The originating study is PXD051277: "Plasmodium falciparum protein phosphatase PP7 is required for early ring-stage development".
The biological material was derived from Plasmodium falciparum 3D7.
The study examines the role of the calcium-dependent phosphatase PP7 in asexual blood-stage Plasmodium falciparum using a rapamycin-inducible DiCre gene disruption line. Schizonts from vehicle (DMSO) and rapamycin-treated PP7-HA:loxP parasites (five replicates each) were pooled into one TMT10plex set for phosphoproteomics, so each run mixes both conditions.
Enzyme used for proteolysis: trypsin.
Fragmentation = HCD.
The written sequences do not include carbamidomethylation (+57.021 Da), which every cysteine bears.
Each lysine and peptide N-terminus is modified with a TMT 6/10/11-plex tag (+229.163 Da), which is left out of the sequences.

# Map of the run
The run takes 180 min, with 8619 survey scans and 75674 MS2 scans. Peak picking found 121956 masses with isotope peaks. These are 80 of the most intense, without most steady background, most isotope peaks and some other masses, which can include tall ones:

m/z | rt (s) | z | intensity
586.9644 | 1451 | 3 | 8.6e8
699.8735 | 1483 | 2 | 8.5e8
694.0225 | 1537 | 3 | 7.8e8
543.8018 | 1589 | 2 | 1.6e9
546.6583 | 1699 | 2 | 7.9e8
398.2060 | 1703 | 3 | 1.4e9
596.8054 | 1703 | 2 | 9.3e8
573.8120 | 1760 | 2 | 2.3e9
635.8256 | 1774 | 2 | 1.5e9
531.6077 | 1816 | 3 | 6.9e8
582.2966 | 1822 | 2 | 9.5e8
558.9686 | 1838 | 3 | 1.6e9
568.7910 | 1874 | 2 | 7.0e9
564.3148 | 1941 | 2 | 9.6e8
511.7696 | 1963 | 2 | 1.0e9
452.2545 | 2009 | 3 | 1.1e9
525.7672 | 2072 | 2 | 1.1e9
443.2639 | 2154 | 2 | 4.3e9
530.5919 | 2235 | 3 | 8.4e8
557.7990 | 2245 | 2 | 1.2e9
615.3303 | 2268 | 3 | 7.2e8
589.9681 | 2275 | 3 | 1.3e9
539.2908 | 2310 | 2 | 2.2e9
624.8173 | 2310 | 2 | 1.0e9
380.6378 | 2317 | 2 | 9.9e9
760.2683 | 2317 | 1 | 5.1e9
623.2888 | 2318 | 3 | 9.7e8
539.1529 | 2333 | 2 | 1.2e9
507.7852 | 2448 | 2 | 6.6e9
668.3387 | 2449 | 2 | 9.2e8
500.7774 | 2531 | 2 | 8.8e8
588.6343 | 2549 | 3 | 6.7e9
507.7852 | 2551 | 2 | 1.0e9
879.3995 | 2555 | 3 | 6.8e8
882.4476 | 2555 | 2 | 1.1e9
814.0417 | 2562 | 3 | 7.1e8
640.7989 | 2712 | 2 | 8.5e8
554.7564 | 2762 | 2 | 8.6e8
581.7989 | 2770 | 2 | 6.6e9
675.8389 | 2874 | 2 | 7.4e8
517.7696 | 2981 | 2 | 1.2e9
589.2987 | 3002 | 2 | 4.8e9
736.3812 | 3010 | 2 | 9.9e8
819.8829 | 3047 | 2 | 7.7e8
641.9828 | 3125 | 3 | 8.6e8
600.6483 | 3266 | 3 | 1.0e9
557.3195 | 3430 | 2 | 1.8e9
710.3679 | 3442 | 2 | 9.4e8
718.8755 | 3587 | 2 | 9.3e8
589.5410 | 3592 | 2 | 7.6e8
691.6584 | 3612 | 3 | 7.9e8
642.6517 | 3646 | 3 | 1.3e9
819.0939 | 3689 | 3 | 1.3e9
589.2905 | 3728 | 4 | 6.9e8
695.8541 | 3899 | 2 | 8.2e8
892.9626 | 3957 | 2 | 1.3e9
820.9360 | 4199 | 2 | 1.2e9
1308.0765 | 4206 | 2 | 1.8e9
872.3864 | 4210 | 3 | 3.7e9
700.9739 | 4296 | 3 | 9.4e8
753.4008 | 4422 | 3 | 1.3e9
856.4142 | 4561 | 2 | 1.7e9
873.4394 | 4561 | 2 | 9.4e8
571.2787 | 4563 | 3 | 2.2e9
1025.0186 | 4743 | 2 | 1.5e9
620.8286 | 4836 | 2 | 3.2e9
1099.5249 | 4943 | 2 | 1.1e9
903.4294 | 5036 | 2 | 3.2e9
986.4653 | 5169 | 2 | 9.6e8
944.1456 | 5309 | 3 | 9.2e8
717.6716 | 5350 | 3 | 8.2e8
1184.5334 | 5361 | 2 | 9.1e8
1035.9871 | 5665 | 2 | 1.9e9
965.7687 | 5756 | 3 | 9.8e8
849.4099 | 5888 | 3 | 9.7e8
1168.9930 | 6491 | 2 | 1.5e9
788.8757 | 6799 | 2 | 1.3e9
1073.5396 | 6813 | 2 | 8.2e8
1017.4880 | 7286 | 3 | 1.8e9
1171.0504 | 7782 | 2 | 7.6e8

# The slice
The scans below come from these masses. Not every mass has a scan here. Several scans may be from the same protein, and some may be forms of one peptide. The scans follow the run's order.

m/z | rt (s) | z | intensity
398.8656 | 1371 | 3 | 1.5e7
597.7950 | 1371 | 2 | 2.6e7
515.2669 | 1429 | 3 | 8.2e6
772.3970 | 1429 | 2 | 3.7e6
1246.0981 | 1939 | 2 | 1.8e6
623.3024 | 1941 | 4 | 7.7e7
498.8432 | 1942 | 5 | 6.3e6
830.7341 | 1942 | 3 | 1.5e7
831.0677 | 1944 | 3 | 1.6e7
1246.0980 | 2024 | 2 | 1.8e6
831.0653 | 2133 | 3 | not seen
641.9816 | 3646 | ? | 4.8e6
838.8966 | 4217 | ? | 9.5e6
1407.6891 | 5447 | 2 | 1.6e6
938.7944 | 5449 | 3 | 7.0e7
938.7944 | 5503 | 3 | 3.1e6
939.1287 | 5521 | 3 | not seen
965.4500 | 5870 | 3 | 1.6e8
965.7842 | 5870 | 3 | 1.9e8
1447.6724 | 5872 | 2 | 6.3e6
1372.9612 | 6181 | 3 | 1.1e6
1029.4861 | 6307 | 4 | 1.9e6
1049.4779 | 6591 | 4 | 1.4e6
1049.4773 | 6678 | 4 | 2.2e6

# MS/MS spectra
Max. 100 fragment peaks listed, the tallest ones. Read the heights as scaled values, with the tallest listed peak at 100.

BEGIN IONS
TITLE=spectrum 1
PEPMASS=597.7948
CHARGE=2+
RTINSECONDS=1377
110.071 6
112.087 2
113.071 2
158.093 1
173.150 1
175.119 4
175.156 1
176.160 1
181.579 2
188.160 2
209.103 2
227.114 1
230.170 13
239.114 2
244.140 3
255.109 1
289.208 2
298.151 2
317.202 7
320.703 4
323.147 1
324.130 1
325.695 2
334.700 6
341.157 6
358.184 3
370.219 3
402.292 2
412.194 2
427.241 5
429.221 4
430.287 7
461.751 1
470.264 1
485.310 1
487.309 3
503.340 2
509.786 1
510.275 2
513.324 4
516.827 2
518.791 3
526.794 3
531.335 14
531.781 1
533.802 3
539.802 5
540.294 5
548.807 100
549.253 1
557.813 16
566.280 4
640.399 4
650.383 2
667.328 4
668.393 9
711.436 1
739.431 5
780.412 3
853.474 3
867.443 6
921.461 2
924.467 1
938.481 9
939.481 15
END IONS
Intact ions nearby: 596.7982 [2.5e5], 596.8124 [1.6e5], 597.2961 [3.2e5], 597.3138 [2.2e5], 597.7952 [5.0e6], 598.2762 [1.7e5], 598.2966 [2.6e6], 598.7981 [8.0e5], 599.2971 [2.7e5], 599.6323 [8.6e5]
First choice: SLTHANS(ph)R (prob. 99%)
Source protein: Protein CINCH (PF3D7_0407800, Q9U0K8)
Ions assigned: Imm-H (110.071), Imm-R-NH3 (112.087), y1-NH3 (158.093), y1 (175.119), int HA (209.103), intact tag (230.170), int TH (239.114), y2-H3PO4 (244.140), a1 (289.208), b1 (317.202), int HAN (323.147), b4-H2O(2+) (325.695), b4(2+) (334.700), y3-H3PO4 (358.184), b5(2+) (370.219), a2 (402.292), b6(2+) (427.241), y4-H3PO4 (429.221), b2 (430.287), b7-H3PO4(2+) (461.751), a3 (503.340), b3-H2O (513.324), b3 (531.335), prec-H3PO4(2+) (548.807), y5-H3PO4 (566.280), a4 (640.399), b4-H2O (650.383), y6-H3PO4 (667.328), b4 (668.393), a5 (711.436), b5 (739.431), y7-H3PO4 (780.412), b6 (853.474)

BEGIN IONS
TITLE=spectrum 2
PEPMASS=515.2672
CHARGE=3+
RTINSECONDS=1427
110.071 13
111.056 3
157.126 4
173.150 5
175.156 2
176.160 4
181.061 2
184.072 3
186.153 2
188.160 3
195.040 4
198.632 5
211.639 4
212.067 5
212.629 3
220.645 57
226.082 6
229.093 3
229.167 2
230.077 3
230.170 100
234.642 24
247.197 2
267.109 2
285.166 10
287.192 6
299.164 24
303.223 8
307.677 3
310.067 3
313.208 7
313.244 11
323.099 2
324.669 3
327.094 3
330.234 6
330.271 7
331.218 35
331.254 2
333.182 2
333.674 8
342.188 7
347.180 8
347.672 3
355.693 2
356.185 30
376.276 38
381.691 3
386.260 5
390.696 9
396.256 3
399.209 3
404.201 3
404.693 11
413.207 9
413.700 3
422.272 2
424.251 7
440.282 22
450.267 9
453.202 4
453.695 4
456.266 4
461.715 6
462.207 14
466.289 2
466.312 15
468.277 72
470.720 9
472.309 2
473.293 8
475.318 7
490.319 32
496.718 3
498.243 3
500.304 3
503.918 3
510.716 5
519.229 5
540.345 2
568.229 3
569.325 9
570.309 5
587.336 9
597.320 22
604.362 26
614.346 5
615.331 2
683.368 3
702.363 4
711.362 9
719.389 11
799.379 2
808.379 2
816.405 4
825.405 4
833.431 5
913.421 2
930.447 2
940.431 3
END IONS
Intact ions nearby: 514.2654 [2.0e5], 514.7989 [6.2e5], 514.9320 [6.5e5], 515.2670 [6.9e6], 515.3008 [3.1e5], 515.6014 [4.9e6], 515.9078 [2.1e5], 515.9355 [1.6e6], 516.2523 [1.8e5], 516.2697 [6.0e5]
First choice: THENNDNNK (prob. 99%)
Source protein: Protein CINCH (PF3D7_0407800, Q9U0K8)
Ions assigned: Imm-H (110.071), int NN (229.093), int ND (230.077), intact tag (230.170), b2(2+) (234.642), int HE (267.109), b3(2+) (299.164), a1 (303.223), b1 (331.218), b4-H2O(2+) (347.180), b4-NH3(2+) (347.672), b4(2+) (356.185), y1 (376.276), b5-H2O(2+) (404.201), b5-NH3(2+) (404.693), b5(2+) (413.207), a2 (440.282), b2-H2O (450.267), b6-H2O(2+) (461.715), b6-NH3(2+) (462.207), b2 (468.277), b6(2+) (470.720), y2-H2O (472.309), y2-NH3 (473.293), y2 (490.319), b7-NH3(2+) (519.229), a3 (569.325), y3-NH3 (587.336), b3 (597.320), y3 (604.362), a4 (683.368), y4-NH3 (702.363), b4 (711.362), y4 (719.389), b5-NH3 (808.379), y5-NH3 (816.405), b5 (825.405), y5 (833.431), y6-NH3 (930.447), b6 (940.431)

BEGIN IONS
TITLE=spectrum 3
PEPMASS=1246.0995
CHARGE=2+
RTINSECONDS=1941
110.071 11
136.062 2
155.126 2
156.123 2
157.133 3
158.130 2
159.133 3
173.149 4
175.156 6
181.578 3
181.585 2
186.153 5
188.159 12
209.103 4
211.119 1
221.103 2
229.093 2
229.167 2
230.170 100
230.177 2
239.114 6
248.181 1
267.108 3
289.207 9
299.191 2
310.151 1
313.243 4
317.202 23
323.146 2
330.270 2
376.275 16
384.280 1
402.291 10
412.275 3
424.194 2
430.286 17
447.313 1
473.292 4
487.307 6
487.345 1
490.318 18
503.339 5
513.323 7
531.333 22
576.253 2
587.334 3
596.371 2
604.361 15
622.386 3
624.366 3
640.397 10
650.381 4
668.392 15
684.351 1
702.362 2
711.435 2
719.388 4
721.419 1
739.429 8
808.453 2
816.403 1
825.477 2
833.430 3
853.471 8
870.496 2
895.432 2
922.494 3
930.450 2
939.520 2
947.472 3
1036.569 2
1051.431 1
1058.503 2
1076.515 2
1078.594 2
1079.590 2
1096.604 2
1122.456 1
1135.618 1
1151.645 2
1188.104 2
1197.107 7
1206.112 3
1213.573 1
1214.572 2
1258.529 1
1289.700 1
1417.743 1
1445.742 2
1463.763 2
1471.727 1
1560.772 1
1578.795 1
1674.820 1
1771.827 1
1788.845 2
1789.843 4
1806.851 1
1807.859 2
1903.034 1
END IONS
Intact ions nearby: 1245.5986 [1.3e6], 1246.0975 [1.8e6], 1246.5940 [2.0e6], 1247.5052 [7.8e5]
First choice: SLTHANSRT(ph)HENNDNNK selected as M+1 (prob. 70%) / SLTHANS(ph)RTHENNDNNK selected as M+1 (prob. 30%)
Same sequence; the site is what is uncertain.
Source protein: Protein CINCH (PF3D7_0407800, Q9U0K8)
Ions assigned, taking the likeliest candidate: Imm-H (110.071), int HA (209.103), int TH-CO (211.119), int TH-H2O (221.103), int NN (229.093), intact tag (230.170), int TH (239.114), int HE (267.108), a1 (289.207), int THA (310.151), b1 (317.202), int HAN (323.146), y1 (376.275), a2 (402.291), b2-H2O (412.275), int THAN (424.194), b2 (430.286), y2-NH3 (473.292), y2 (490.318), a3 (503.339), b3-H2O (513.323), b3 (531.333), y3-NH3 (587.334), y3 (604.361), a4 (640.397), b4-H2O (650.381), b4 (668.392), y4-NH3 (702.362), a5 (711.435), y4 (719.388), b5-H2O (721.419), b5 (739.429), y5-NH3 (816.403), a6 (825.477), y5 (833.430), b6 (853.471), b7-H2O (922.494), y6-NH3 (930.450), y6 (947.472), y7-H2O (1058.503), y7 (1076.515), b8-H2O (1078.594), b8-H2O+i (1079.590), b8 (1096.604), y8 (1213.573), y8+i (1214.572), b11-H3PO4 (1445.742), b14-H3PO4 (1788.845), b14-H3PO4+i (1789.843)

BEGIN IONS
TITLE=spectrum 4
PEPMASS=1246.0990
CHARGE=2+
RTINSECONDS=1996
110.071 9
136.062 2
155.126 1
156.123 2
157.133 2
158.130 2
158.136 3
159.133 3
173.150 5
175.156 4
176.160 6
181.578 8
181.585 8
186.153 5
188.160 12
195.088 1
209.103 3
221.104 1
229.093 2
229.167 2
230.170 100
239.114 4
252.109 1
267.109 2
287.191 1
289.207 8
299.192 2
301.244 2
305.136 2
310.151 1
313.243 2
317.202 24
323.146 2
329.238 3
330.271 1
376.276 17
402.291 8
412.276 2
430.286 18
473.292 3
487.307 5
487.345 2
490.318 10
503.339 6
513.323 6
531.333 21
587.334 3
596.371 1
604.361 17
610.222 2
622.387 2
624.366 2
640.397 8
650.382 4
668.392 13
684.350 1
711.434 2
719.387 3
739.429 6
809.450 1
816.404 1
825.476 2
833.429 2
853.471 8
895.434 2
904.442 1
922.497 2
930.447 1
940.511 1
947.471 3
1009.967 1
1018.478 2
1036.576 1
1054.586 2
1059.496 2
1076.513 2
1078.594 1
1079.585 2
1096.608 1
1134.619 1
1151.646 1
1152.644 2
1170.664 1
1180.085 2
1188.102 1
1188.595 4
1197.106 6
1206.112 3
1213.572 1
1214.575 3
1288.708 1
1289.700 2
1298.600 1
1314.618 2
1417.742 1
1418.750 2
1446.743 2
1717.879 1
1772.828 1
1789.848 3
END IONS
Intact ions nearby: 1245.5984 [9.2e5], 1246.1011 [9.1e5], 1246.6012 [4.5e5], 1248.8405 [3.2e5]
First choice: SLTHANSRT(ph)HENNDNNK selected as M+1 (prob. 55%) / SLTHANS(ph)RTHENNDNNK selected as M+1 (prob. 45%)
Same sequence; the site is what is uncertain.
Source protein: Protein CINCH (PF3D7_0407800, Q9U0K8)
Ions assigned, taking the likeliest candidate: Imm-H (110.071), int HA (209.103), int TH-H2O (221.104), int NN (229.093), intact tag (230.170), int TH (239.114), int HE (267.109), a1 (289.207), int THA (310.151), b1 (317.202), int HAN (323.146), y1 (376.276), a2 (402.291), b2-H2O (412.276), b2 (430.286), y2-NH3 (473.292), y2 (490.318), a3 (503.339), b3-H2O (513.323), b3 (531.333), y3-NH3 (587.334), y3 (604.361), a4 (640.397), b4-H2O (650.382), b4 (668.392), a5 (711.434), y4 (719.387), b5 (739.429), y5-NH3 (816.404), a6 (825.476), y5 (833.429), b6 (853.471), b7-H2O (922.497), y6-NH3 (930.447), b7 (940.511), y6 (947.471), y7-NH3 (1059.496), y7 (1076.513), b8-H2O (1078.594), b8-NH3 (1079.585), b8 (1096.608), y8 (1213.572), y8+i (1214.575)

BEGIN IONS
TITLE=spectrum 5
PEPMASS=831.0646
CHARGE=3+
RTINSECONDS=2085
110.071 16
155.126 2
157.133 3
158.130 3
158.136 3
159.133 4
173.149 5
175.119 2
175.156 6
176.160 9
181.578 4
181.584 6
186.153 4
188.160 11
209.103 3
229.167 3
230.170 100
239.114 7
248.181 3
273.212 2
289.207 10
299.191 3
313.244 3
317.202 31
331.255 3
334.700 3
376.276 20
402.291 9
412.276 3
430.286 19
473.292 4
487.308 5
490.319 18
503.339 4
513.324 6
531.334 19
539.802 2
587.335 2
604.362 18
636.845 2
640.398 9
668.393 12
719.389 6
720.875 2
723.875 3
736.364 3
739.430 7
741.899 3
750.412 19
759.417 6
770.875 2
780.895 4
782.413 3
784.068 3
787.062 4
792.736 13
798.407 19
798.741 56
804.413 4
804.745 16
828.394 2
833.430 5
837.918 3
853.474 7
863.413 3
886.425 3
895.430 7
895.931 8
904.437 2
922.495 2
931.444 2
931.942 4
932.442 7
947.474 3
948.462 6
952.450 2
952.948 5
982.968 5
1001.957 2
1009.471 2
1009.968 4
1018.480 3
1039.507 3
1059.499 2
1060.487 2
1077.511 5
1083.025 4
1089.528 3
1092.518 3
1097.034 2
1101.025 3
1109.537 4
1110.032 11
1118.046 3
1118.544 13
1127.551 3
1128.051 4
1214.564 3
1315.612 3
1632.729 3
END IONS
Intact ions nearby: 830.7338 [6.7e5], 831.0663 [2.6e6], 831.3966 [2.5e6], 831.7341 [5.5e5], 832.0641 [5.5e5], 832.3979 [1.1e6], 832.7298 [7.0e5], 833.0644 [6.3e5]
Against scan 1, the neutral mass is about 1296.60 Da heavier. Recurring here: scan 1's b1, b2, b3, b4, b4(2+), b5 and b6.
First choice: SLTHANSRT(ph)HEN(deam)NDNNK (prob. 90%)
Source protein: Protein CINCH (PF3D7_0407800, Q9U0K8)
Ions assigned: Imm-H (110.071), intact tag (230.170), a1 (289.207), b1 (317.202), b4(2+) (334.700), y1 (376.276), a2 (402.291), b2-H2O (412.276), b2 (430.286), y2-NH3 (473.292), y2 (490.319), a3 (503.339), b3-H2O (513.324), b3 (531.334), b8-H2O(2+) (539.802), y3-NH3 (587.335), y3 (604.362), a4 (640.398), b4 (668.393), y4 (719.389), b5 (739.430), y11-H3PO4(2+) (770.875), b12-H3PO4(2+) (780.895), prec-H3PO4(3+) (798.407), y5 (833.430), b13-H3PO4(2+) (837.918), b6 (853.474), y13-H3PO4(2+) (863.413), b14-H3PO4(2+) (895.430), b14-H3PO4(2+)+i (895.931), b7-H2O (922.495), y14-H3PO4(2+) (931.942), y14-H3PO4(2+)+i (932.442), y6 (948.462), b15-H3PO4(2+) (952.450), b16-H3PO4(2+) (1009.471), b16-H3PO4(2+)+i (1009.968), y7-H2O (1059.499), y7 (1077.511), y8 (1214.564)

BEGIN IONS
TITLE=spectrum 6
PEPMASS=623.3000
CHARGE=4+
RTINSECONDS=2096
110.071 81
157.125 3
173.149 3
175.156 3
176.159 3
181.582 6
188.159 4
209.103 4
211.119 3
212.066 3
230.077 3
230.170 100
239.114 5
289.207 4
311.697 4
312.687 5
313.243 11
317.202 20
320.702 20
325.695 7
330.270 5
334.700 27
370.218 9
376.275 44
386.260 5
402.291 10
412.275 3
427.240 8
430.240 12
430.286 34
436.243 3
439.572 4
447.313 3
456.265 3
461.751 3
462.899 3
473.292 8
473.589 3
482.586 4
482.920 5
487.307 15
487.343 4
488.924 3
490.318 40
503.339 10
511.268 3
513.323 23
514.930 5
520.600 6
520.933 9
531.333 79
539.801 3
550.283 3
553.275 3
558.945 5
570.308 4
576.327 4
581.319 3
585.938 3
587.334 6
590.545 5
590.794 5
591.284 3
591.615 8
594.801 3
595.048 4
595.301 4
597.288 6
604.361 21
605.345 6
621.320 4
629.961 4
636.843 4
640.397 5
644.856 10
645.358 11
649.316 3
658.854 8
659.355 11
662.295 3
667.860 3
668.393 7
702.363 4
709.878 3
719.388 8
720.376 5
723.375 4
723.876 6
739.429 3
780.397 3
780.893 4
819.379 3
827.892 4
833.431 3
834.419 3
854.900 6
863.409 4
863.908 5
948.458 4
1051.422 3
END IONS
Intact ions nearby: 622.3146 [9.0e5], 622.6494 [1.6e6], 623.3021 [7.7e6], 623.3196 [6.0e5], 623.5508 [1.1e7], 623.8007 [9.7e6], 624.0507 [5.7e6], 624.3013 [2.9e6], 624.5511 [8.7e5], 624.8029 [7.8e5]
Compared with scan 5, the neutral mass is about 1.00 Da lighter. Recurring here: that scan's b4, b4(2+), b5, y1, y2, y3, y4 and y5.
First choice: SLTHANS(ph)RTHENNDNNK (prob. 95%)
Source protein: Protein CINCH (PF3D7_0407800, Q9U0K8)
Ions assigned: Imm-H (110.071), int HA (209.103), int TH-CO (211.119), int ND (230.077), intact tag (230.170), int TH (239.114), a1 (289.207), b1 (317.202), b4-H2O(2+) (325.695), b4(2+) (334.700), b5(2+) (370.218), y1 (376.275), a2 (402.291), b2-H2O (412.275), b6(2+) (427.240), b2 (430.286), b7-H3PO4(2+) (461.751), y2-NH3 (473.292), y2 (490.318), a3 (503.339), b3-H2O (513.323), b3 (531.333), b8-H3PO4(2+) (539.801), y3-NH3 (587.334), y3 (604.361), a4 (640.397), b10-H3PO4(2+) (658.854), b10-H3PO4(2+)+i (659.355), b4 (668.393), y4-NH3 (702.363), y4 (719.388), b11-H3PO4(2+) (723.375), b11-H3PO4(2+)+i (723.876), b5 (739.429), b12-H3PO4(2+) (780.397), b12-H3PO4(2+)+i (780.893), y5 (833.431)

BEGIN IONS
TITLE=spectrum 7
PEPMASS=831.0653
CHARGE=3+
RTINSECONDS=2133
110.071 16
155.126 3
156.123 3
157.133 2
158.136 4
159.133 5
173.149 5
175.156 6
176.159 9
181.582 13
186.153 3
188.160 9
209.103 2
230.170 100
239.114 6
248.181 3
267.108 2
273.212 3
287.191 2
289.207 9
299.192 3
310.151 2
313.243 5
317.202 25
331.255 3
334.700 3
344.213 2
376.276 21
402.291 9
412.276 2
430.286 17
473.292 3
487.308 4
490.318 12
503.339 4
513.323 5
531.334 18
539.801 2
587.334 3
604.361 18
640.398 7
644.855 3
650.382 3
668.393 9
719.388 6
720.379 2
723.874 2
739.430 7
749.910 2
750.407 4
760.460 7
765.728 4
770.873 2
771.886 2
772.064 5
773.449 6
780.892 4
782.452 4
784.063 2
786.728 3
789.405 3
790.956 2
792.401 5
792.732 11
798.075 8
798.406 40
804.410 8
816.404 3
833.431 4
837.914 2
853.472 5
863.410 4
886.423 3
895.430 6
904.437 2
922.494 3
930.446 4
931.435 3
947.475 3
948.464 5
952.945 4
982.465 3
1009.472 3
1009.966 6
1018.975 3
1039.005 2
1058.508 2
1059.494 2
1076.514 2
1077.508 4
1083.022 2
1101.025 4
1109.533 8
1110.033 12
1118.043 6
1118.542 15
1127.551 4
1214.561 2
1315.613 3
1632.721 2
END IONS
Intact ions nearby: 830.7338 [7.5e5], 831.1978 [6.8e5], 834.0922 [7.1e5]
The same precursor as scan 5. The peaks in common include that scan's y1, y2, y3, y4, y5, y6, y7 and y8.
First choice: SLTHANSRT(ph)HEN(deam)NDNNK (prob. 90%)
Source protein: Protein CINCH (PF3D7_0407800, Q9U0K8)
Ions assigned: Imm-H (110.071), int HA (209.103), intact tag (230.170), int TH (239.114), int HE (267.108), a1 (289.207), int THA (310.151), b1 (317.202), b4(2+) (334.700), y1 (376.276), a2 (402.291), b2-H2O (412.276), b2 (430.286), y2-NH3 (473.292), y2 (490.318), a3 (503.339), b3-H2O (513.323), b3 (531.334), b8-H2O(2+) (539.801), y3-NH3 (587.334), y3 (604.361), a4 (640.398), b4-H2O (650.382), b4 (668.393), y4 (719.388), b5 (739.430), y11-H3PO4(2+) (770.873), b12-H3PO4(2+) (780.892), prec-H3PO4(3+) (798.406), y5-NH3 (816.404), y5 (833.431), b13-H3PO4(2+) (837.914), b6 (853.472), y13-H3PO4(2+) (863.410), b14-H3PO4(2+) (895.430), b7-H2O (922.494), y6-H2O (930.446), y6-NH3 (931.435), y6 (948.464), y15-H3PO4(2+) (982.465), b16-H3PO4(2+) (1009.472), b16-H3PO4(2+)+i (1009.966), y16-H3PO4(2+) (1039.005), y7-H2O (1059.494), y7 (1077.508), y8 (1214.561)

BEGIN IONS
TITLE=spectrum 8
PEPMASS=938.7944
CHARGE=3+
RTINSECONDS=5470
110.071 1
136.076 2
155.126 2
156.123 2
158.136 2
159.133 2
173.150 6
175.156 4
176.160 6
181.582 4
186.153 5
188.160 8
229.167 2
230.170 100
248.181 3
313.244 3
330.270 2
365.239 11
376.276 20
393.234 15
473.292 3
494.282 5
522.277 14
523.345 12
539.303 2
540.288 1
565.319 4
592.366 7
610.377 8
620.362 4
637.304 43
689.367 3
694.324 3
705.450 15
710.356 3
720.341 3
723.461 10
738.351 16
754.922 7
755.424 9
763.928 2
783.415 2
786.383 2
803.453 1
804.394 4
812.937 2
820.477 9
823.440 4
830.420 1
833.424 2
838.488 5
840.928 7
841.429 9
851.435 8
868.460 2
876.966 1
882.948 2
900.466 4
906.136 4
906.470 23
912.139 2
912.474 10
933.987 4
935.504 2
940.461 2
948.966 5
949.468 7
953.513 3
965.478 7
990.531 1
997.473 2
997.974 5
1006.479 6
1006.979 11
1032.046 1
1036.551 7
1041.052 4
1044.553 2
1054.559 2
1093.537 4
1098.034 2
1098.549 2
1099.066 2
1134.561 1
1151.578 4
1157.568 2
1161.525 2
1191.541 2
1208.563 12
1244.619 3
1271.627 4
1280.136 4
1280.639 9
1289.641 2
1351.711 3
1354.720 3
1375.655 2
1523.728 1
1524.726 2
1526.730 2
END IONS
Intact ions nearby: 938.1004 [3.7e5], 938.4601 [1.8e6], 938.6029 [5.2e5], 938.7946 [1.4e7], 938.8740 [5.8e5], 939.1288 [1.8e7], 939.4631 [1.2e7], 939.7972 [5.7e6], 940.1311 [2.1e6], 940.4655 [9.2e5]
First choice: YEDTINQDKDT(ph)DDISFK (prob. 90%) / YEDTINQDKDTDDIS(ph)FK (prob. 5%)
Same sequence; the site is what is uncertain.
Source protein: Protein CINCH (PF3D7_0407800, Q9U0K8)
Ions assigned, taking the likeliest candidate: Imm-Y (136.076), intact tag (230.170), a1 (365.239), y1 (376.276), b1 (393.234), int DK (473.292), a2 (494.282), b2 (522.277), y2 (523.345), y3-H2O (592.366), y3 (610.377), b3 (637.304), y4-H2O (705.450), a4 (710.356), b4-H2O (720.341), y4 (723.461), b4 (738.351), y9-H3PO4(2+) (754.922), y9-H3PO4(2+)+i (755.424), b9(2+) (783.415), y5-H2O (820.477), a5 (823.440), b5-H2O (833.424), y5 (838.488), b10(2+) (840.928), b10(2+)+i (841.429), b5 (851.435), prec-H3PO4(3+) (906.136), y6-H2O (935.504), y6 (953.513), b6 (965.478), b13-H3PO4(2+) (997.473), b13-H3PO4(2+)+i (997.974), y7-H3PO4 (1036.551), b7 (1093.537), y8-H3PO4 (1151.578), b8-NH3 (1191.541), b8 (1208.563)

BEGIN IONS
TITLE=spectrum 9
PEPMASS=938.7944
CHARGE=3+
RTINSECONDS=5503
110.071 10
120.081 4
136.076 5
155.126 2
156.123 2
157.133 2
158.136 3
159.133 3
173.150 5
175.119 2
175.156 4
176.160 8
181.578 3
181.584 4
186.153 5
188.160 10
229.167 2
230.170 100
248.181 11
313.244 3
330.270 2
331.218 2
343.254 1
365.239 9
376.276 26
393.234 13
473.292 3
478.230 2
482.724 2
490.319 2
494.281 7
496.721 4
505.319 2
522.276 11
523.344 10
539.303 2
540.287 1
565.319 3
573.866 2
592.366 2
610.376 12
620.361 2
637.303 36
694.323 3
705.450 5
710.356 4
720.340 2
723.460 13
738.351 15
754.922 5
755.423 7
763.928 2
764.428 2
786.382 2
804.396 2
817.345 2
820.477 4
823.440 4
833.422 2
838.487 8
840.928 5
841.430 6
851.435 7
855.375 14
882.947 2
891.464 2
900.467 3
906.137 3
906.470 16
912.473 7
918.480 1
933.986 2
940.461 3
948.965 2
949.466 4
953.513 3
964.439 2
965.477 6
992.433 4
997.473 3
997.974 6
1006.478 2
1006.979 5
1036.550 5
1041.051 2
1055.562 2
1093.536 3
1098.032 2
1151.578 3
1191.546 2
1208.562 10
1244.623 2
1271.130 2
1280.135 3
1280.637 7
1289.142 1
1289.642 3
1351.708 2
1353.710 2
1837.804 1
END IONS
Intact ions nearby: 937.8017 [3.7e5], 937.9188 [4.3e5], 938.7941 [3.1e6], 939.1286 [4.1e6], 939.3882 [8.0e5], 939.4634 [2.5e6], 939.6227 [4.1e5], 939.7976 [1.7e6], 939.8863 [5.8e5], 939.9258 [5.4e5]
The same precursor as scan 8. Shared peaks include that scan's b8, b10(2+), y1, y2, y3, y4, y5 and y6.
First choice: YEDTINQDKDT(ph)DDISFK (prob. 99%)
Source protein: Protein CINCH (PF3D7_0407800, Q9U0K8)
Ions assigned: Imm-F (120.081), Imm-Y (136.076), intact tag (230.170), a1 (365.239), y1 (376.276), b1 (393.234), int DK (473.292), a2 (494.281), b2 (522.276), y2 (523.344), y3-H2O (592.366), y3 (610.376), b3 (637.303), y4-H2O (705.450), a4 (710.356), b4-H2O (720.340), y4 (723.460), b4 (738.351), y9-H3PO4(2+) (754.922), y9-H3PO4(2+)+i (755.423), y5-H2O (820.477), a5 (823.440), b5-H2O (833.422), y5 (838.487), b10(2+) (840.928), b10(2+)+i (841.430), b5 (851.435), prec-H3PO4(3+) (906.137), y6 (953.513), b6 (965.477), b13-H3PO4(2+) (997.473), b13-H3PO4(2+)+i (997.974), y7-H3PO4 (1036.550), b7 (1093.536), y8-H3PO4 (1151.578), b8-NH3 (1191.546), b8 (1208.562)

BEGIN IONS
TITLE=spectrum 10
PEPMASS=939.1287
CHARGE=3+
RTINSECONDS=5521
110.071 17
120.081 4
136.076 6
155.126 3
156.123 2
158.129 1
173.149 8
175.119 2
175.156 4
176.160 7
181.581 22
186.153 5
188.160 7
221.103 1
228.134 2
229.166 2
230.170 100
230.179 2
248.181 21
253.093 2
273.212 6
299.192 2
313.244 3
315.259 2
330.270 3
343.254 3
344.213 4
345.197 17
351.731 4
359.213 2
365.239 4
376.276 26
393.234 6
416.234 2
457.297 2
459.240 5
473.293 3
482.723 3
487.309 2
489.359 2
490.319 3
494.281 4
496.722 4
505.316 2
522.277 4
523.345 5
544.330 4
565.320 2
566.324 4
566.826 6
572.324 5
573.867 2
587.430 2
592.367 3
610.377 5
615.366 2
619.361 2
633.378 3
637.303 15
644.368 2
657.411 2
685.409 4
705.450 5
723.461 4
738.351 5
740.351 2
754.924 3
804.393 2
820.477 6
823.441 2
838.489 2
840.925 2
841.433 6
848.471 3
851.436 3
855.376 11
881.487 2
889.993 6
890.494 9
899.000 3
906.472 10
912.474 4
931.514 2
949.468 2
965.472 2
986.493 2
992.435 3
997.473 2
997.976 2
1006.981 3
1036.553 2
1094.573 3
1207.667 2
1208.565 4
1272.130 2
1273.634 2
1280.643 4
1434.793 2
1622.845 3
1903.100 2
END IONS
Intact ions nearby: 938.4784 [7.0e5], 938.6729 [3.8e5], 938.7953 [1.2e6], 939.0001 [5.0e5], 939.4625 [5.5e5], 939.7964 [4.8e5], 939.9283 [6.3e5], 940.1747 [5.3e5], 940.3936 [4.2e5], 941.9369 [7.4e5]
First choice: YEDTINQDKDT(ph)DDISFK selected as M+1 (prob. 99%)
Source protein: Protein CINCH (PF3D7_0407800, Q9U0K8)
Ions assigned: Imm-F (120.081), Imm-Y (136.076), intact tag (230.170), a1 (365.239), y1 (376.276), b1 (393.234), a2 (494.281), b2 (522.277), y2 (523.345), y3-H2O (592.367), y3 (610.377), b3 (637.303), y4-H2O (705.450), y4 (723.461), b4 (738.351), y9-H3PO4(2+) (754.924), y5-H2O (820.477), a5 (823.441), y5 (838.489), b10(2+) (840.925), b10(2+)+i (841.433), b5 (851.436), b6 (965.472), b13-H3PO4(2+) (997.473), b13-H3PO4(2+)+i (997.976), y7-H3PO4 (1036.553), b8 (1208.565)

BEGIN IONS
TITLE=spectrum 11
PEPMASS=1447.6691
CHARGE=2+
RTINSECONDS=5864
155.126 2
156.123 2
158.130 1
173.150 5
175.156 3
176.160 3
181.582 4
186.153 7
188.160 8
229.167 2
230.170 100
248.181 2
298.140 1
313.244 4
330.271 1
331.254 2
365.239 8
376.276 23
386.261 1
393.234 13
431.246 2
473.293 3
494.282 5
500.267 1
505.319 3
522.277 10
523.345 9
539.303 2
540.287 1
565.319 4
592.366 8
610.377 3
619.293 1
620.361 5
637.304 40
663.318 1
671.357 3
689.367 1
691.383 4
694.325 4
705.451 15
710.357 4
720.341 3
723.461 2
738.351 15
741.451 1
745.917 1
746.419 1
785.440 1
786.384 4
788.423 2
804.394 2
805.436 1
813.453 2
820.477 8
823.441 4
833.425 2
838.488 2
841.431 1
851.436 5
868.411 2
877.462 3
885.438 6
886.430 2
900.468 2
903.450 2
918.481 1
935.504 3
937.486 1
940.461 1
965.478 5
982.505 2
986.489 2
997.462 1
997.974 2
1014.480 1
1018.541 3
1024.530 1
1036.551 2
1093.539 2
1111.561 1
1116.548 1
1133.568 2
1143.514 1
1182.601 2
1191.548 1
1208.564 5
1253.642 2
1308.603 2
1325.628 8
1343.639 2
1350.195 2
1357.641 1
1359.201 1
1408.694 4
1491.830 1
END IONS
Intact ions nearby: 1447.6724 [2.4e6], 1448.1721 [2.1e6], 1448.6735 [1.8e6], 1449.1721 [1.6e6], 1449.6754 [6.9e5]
Compared with scan 8, this peptide measures about 79.96 Da heavier. Recurring here: scan 8's b3, b4, b5, b6, b7, b8, y1 and y2.
First choice: YEDTINQDKDT(ph)DDIS(ph)FK (prob. 99%)
Source protein: Protein CINCH (PF3D7_0407800, Q9U0K8)
Ions assigned: intact tag (230.170), a1 (365.239), y1 (376.276), b1 (393.234), a2 (494.282), b2 (522.277), y2 (523.345), y3-H3PO4 (592.366), b3-H2O (619.293), b3 (637.304), y4-H3PO4 (705.451), a4 (710.357), b4-H2O (720.341), b4 (738.351), y5-H3PO4 (820.477), a5 (823.441), b5-H2O (833.425), b5 (851.436), y6-H3PO4 (935.504), a6 (937.486), b6 (965.478), b7 (1093.539), b8-NH3 (1191.548), b8 (1208.564)

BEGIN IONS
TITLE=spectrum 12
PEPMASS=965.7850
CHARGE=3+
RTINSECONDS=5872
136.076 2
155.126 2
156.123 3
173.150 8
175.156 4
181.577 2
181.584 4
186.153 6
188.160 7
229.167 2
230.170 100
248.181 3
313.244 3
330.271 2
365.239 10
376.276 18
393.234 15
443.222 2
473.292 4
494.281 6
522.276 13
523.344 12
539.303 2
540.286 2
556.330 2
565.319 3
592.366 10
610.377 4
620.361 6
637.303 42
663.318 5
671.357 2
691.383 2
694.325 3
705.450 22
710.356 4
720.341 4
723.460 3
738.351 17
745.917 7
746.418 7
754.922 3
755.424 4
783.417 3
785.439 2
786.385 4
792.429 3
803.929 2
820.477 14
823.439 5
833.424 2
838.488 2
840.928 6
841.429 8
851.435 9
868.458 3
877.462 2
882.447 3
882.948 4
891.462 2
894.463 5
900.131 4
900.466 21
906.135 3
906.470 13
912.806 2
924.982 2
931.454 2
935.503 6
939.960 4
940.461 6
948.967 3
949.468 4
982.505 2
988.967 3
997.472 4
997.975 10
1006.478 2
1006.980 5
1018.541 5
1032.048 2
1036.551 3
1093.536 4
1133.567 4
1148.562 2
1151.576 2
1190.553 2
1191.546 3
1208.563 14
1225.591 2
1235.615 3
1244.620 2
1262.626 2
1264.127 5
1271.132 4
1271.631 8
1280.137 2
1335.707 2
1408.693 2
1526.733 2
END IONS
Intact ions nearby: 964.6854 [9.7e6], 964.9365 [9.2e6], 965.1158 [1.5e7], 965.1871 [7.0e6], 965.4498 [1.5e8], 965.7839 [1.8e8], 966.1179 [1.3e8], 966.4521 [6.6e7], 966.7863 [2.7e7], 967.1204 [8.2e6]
First choice: YEDTINQDKDT(ph)DDIS(ph)FK selected as M+1 (prob. 99%)
Source protein: Protein CINCH (PF3D7_0407800, Q9U0K8)
Ions assigned: Imm-Y (136.076), intact tag (230.170), a1 (365.239), y1 (376.276), b1 (393.234), int DK (473.292), a2 (494.281), b2 (522.276), y2 (523.344), y3-H3PO4 (592.366), b3 (637.303), y4-H3PO4 (705.450), a4 (710.356), b4-H2O (720.341), b4 (738.351), b9(2+) (783.417), y5-H3PO4 (820.477), a5 (823.439), b5-H2O (833.424), b10(2+) (840.928), b10(2+)+i (841.429), b5 (851.435), b11-H3PO4(2+) (882.447), b11-H3PO4(2+)+i (882.948), y6-H3PO4 (935.503), b12-H3PO4(2+) (939.960), b12-H3PO4(2+)+i (940.461), b13-H3PO4(2+) (997.472), b13-H3PO4(2+)+i (997.975), b7 (1093.536), b8-H2O (1190.553), b8-NH3 (1191.546), b8 (1208.563)

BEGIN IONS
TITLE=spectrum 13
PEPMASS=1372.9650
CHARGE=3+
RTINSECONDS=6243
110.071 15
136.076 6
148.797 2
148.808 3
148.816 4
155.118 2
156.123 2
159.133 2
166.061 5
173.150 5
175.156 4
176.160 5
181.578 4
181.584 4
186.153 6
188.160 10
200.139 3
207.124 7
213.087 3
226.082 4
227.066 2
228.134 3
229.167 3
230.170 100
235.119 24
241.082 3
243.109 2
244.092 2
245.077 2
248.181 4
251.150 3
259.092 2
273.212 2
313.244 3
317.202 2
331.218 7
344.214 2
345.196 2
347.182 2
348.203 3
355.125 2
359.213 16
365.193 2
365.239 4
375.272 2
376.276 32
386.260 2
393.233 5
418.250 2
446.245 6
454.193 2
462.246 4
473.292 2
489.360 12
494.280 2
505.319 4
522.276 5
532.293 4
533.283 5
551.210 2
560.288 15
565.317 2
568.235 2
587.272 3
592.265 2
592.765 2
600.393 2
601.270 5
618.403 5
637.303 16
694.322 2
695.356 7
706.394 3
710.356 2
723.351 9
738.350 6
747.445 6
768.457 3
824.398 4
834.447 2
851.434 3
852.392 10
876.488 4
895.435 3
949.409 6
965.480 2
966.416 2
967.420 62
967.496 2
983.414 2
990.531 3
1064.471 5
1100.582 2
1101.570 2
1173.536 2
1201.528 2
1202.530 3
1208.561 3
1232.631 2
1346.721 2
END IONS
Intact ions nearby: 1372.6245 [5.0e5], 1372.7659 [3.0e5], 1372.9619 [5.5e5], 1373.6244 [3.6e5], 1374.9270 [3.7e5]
First choice: YEDTINQDKDT(ph)DDIS(ph)FKEFEQSNEK selected as M+2 (prob. 75%)
Source protein: Protein CINCH (PF3D7_0407800, Q9U0K8), if the peptide is right
Ions assigned: Imm-Y (136.076), intact tag (230.170), a1 (365.239), y1 (376.276), b1 (393.233), a2 (494.280), y2 (505.319), b2 (522.276), b3 (637.303), y4 (706.394), a4 (710.356), b4 (738.350), y5 (834.447), b5 (851.434), b6 (965.480), b8 (1208.561)

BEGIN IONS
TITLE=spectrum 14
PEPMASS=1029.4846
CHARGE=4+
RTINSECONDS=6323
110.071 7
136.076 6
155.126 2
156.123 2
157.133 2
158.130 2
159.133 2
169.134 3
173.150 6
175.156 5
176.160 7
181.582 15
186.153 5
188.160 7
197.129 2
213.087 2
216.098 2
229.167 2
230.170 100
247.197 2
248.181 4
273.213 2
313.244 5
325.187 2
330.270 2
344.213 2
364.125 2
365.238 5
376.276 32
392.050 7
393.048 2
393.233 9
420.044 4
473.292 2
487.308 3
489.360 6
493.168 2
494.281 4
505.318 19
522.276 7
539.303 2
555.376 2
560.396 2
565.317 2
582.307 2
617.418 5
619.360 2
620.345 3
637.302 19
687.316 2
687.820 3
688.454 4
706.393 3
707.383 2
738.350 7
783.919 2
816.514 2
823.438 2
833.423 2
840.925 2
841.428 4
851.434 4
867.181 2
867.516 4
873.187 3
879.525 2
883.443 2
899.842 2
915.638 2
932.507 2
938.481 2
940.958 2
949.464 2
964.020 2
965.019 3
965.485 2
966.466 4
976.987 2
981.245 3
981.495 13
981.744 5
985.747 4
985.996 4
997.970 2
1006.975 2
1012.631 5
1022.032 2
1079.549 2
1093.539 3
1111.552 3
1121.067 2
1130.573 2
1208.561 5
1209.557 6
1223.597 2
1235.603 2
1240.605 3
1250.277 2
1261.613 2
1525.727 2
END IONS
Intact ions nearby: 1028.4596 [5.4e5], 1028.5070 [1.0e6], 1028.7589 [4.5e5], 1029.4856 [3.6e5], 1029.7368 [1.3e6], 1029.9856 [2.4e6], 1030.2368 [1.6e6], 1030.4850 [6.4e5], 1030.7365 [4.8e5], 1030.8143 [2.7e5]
Compared with scan 11, the neutral mass is about 1220.59 Da heavier. Recurring here: that scan's b2, b3, b4, b5, b6, b7, b8 and y1.
First choice: YEDTINQDKDT(ph)DDIS(ph)FKEFEQSNEK (prob. 80%) / YEDTINQDKDTDDIS(ph)FKEFEQS(ph)NEK (prob. 10%) / YEDTINQDKDT(ph)DDISFKEFEQS(ph)NEK (prob. 5%)
Same sequence; the site is what is uncertain.
Source protein: Protein CINCH (PF3D7_0407800, Q9U0K8)
Ions assigned, taking the likeliest candidate: Imm-Y (136.076), intact tag (230.170), a1 (365.238), y1 (376.276), b1 (393.233), y2-H2O (487.308), a2 (494.281), y2 (505.318), b2 (522.276), y3 (619.360), b3 (637.302), y4 (706.393), b4 (738.350), a5 (823.438), b5-H2O (833.423), b10(2+) (840.925), b5 (851.434), b6 (965.485), b7 (1093.539), b8 (1208.561), b8+i (1209.557)

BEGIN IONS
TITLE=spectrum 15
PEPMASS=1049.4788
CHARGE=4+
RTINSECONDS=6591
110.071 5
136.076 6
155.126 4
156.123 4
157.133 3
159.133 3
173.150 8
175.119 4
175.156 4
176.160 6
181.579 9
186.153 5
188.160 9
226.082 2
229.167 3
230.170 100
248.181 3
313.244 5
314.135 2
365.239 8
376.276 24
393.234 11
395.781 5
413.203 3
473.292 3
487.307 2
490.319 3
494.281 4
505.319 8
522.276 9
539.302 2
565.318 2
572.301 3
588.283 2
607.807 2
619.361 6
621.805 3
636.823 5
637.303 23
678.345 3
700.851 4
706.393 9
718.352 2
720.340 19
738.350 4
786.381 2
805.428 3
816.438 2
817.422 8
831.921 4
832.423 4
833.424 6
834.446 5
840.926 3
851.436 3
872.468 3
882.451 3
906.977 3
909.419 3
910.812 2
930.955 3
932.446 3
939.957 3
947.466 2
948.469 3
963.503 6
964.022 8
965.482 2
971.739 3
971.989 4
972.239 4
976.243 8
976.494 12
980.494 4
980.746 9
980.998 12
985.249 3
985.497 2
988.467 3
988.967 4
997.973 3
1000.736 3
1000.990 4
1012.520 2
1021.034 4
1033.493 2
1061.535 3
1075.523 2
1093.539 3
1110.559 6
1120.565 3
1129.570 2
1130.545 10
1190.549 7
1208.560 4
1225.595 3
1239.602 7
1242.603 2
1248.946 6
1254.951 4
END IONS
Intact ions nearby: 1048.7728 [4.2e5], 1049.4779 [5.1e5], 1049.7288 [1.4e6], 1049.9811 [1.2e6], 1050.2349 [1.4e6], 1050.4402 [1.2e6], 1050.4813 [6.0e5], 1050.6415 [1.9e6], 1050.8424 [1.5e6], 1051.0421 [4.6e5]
First choice: no peptide assigned

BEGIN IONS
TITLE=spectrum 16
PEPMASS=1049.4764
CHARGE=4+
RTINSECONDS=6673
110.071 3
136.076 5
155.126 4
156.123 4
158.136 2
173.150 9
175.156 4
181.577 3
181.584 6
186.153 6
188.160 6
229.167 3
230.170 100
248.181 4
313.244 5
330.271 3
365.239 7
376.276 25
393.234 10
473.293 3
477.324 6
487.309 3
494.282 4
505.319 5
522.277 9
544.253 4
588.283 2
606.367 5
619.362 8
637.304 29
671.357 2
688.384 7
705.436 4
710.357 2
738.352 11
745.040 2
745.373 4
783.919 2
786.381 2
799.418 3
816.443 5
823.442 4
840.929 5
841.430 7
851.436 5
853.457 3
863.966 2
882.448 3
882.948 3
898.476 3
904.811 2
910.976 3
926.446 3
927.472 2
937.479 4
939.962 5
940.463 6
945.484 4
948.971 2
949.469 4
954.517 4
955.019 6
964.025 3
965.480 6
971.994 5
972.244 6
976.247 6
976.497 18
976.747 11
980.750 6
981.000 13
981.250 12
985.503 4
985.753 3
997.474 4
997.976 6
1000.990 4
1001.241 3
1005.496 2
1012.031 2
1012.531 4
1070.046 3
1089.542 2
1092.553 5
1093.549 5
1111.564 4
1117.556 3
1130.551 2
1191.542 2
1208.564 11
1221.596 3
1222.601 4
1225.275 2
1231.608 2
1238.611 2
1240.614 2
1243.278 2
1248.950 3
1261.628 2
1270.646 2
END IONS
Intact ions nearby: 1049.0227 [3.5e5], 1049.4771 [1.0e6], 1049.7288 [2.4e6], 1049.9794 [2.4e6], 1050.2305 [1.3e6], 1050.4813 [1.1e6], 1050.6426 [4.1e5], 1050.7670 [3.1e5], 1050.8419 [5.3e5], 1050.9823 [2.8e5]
Relative to scan 11, this peptide measures about 1300.55 Da heavier. Shared peaks include that scan's b1, b2, b3, b4, b5, b6, b8 and y1.
First choice: YEDTINQDKDT(ph)DDIS(ph)FKEFEQS(ph)NEK (prob. 98%)
Source protein: Protein CINCH (PF3D7_0407800, Q9U0K8)
Ions assigned: Imm-Y (136.076), intact tag (230.170), a1 (365.239), y1 (376.276), b1 (393.234), y2-H2O (487.309), a2 (494.282), y2 (505.319), b2 (522.277), y3 (619.362), b3 (637.304), y4-H3PO4 (688.384), a4 (710.357), b4 (738.352), y5-H3PO4 (816.443), a5 (823.442), b10(2+) (840.929), b10(2+)+i (841.430), b5 (851.436), b11-H3PO4(2+) (882.448), b11-H3PO4(2+)+i (882.948), a6 (937.479), b12-H3PO4(2+) (939.962), b12-H3PO4(2+)+i (940.463), y6-H3PO4 (945.484), b6 (965.480), b13-H3PO4(2+) (997.474), b13-H3PO4(2+)+i (997.976), y7-H3PO4 (1092.553), y7-H3PO4+i (1093.549), b8-NH3 (1191.542), b8 (1208.564), y8-H3PO4 (1221.596), y8-H3PO4+i (1222.601)

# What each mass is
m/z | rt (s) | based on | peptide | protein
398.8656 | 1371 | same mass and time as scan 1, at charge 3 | SLTHANS(ph)R | Protein CINCH (Q9U0K8)
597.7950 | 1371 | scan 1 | SLTHANS(ph)R | Protein CINCH (Q9U0K8)
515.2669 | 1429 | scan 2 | THENNDNNK | Protein CINCH (Q9U0K8)
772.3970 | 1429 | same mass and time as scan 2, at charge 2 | THENNDNNK | Protein CINCH (Q9U0K8)
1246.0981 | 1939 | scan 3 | SLTHANSRT(ph)HENNDNNK selected as M+1 (site uncertain) | Protein CINCH (Q9U0K8)
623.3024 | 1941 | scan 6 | SLTHANS(ph)RTHENNDNNK | Protein CINCH (Q9U0K8)
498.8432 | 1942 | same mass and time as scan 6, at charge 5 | SLTHANS(ph)RTHENNDNNK | Protein CINCH (Q9U0K8)
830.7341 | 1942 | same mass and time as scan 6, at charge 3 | SLTHANS(ph)RTHENNDNNK | Protein CINCH (Q9U0K8)
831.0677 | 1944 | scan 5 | SLTHANSRT(ph)HEN(deam)NDNNK | Protein CINCH (Q9U0K8)
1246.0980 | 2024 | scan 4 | SLTHANSRT(ph)HENNDNNK selected as M+1 (site uncertain) | Protein CINCH (Q9U0K8)
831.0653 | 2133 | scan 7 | SLTHANSRT(ph)HEN(deam)NDNNK | Protein CINCH (Q9U0K8)
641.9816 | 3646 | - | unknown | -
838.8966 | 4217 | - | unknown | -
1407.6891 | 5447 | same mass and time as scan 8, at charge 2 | YEDTINQDKDT(ph)DDISFK (site uncertain) | Protein CINCH (Q9U0K8)
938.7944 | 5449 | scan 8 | YEDTINQDKDT(ph)DDISFK (site uncertain) | Protein CINCH (Q9U0K8)
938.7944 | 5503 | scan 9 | YEDTINQDKDT(ph)DDISFK | Protein CINCH (Q9U0K8)
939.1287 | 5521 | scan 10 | YEDTINQDKDT(ph)DDISFK selected as M+1 | Protein CINCH (Q9U0K8)
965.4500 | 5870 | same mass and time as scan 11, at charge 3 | YEDTINQDKDT(ph)DDIS(ph)FK | Protein CINCH (Q9U0K8)
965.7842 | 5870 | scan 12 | YEDTINQDKDT(ph)DDIS(ph)FK selected as M+1 | Protein CINCH (Q9U0K8)
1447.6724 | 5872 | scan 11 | YEDTINQDKDT(ph)DDIS(ph)FK | Protein CINCH (Q9U0K8)
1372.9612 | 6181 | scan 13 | YEDTINQDKDT(ph)DDIS(ph)FKEFEQSNEK selected as M+2 (uncertain) | Protein CINCH (Q9U0K8), if the peptide is right
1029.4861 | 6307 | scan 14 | YEDTINQDKDT(ph)DDIS(ph)FKEFEQSNEK (site uncertain) | Protein CINCH (Q9U0K8)
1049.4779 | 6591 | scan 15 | unknown | -
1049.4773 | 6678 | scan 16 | YEDTINQDKDT(ph)DDIS(ph)FKEFEQS(ph)NEK | Protein CINCH (Q9U0K8)

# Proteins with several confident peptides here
- Scans 1, 2, 3, 4, 5, 6, 7, 8, 9, 10, 11, 12, 14 and 16: 5 peptides of Protein CINCH (PF3D7_0407800, Q9U0K8). These scans cover residues 1561-1577 and 1659-1683 of its 1960 residues. Scan 13 may belong here too.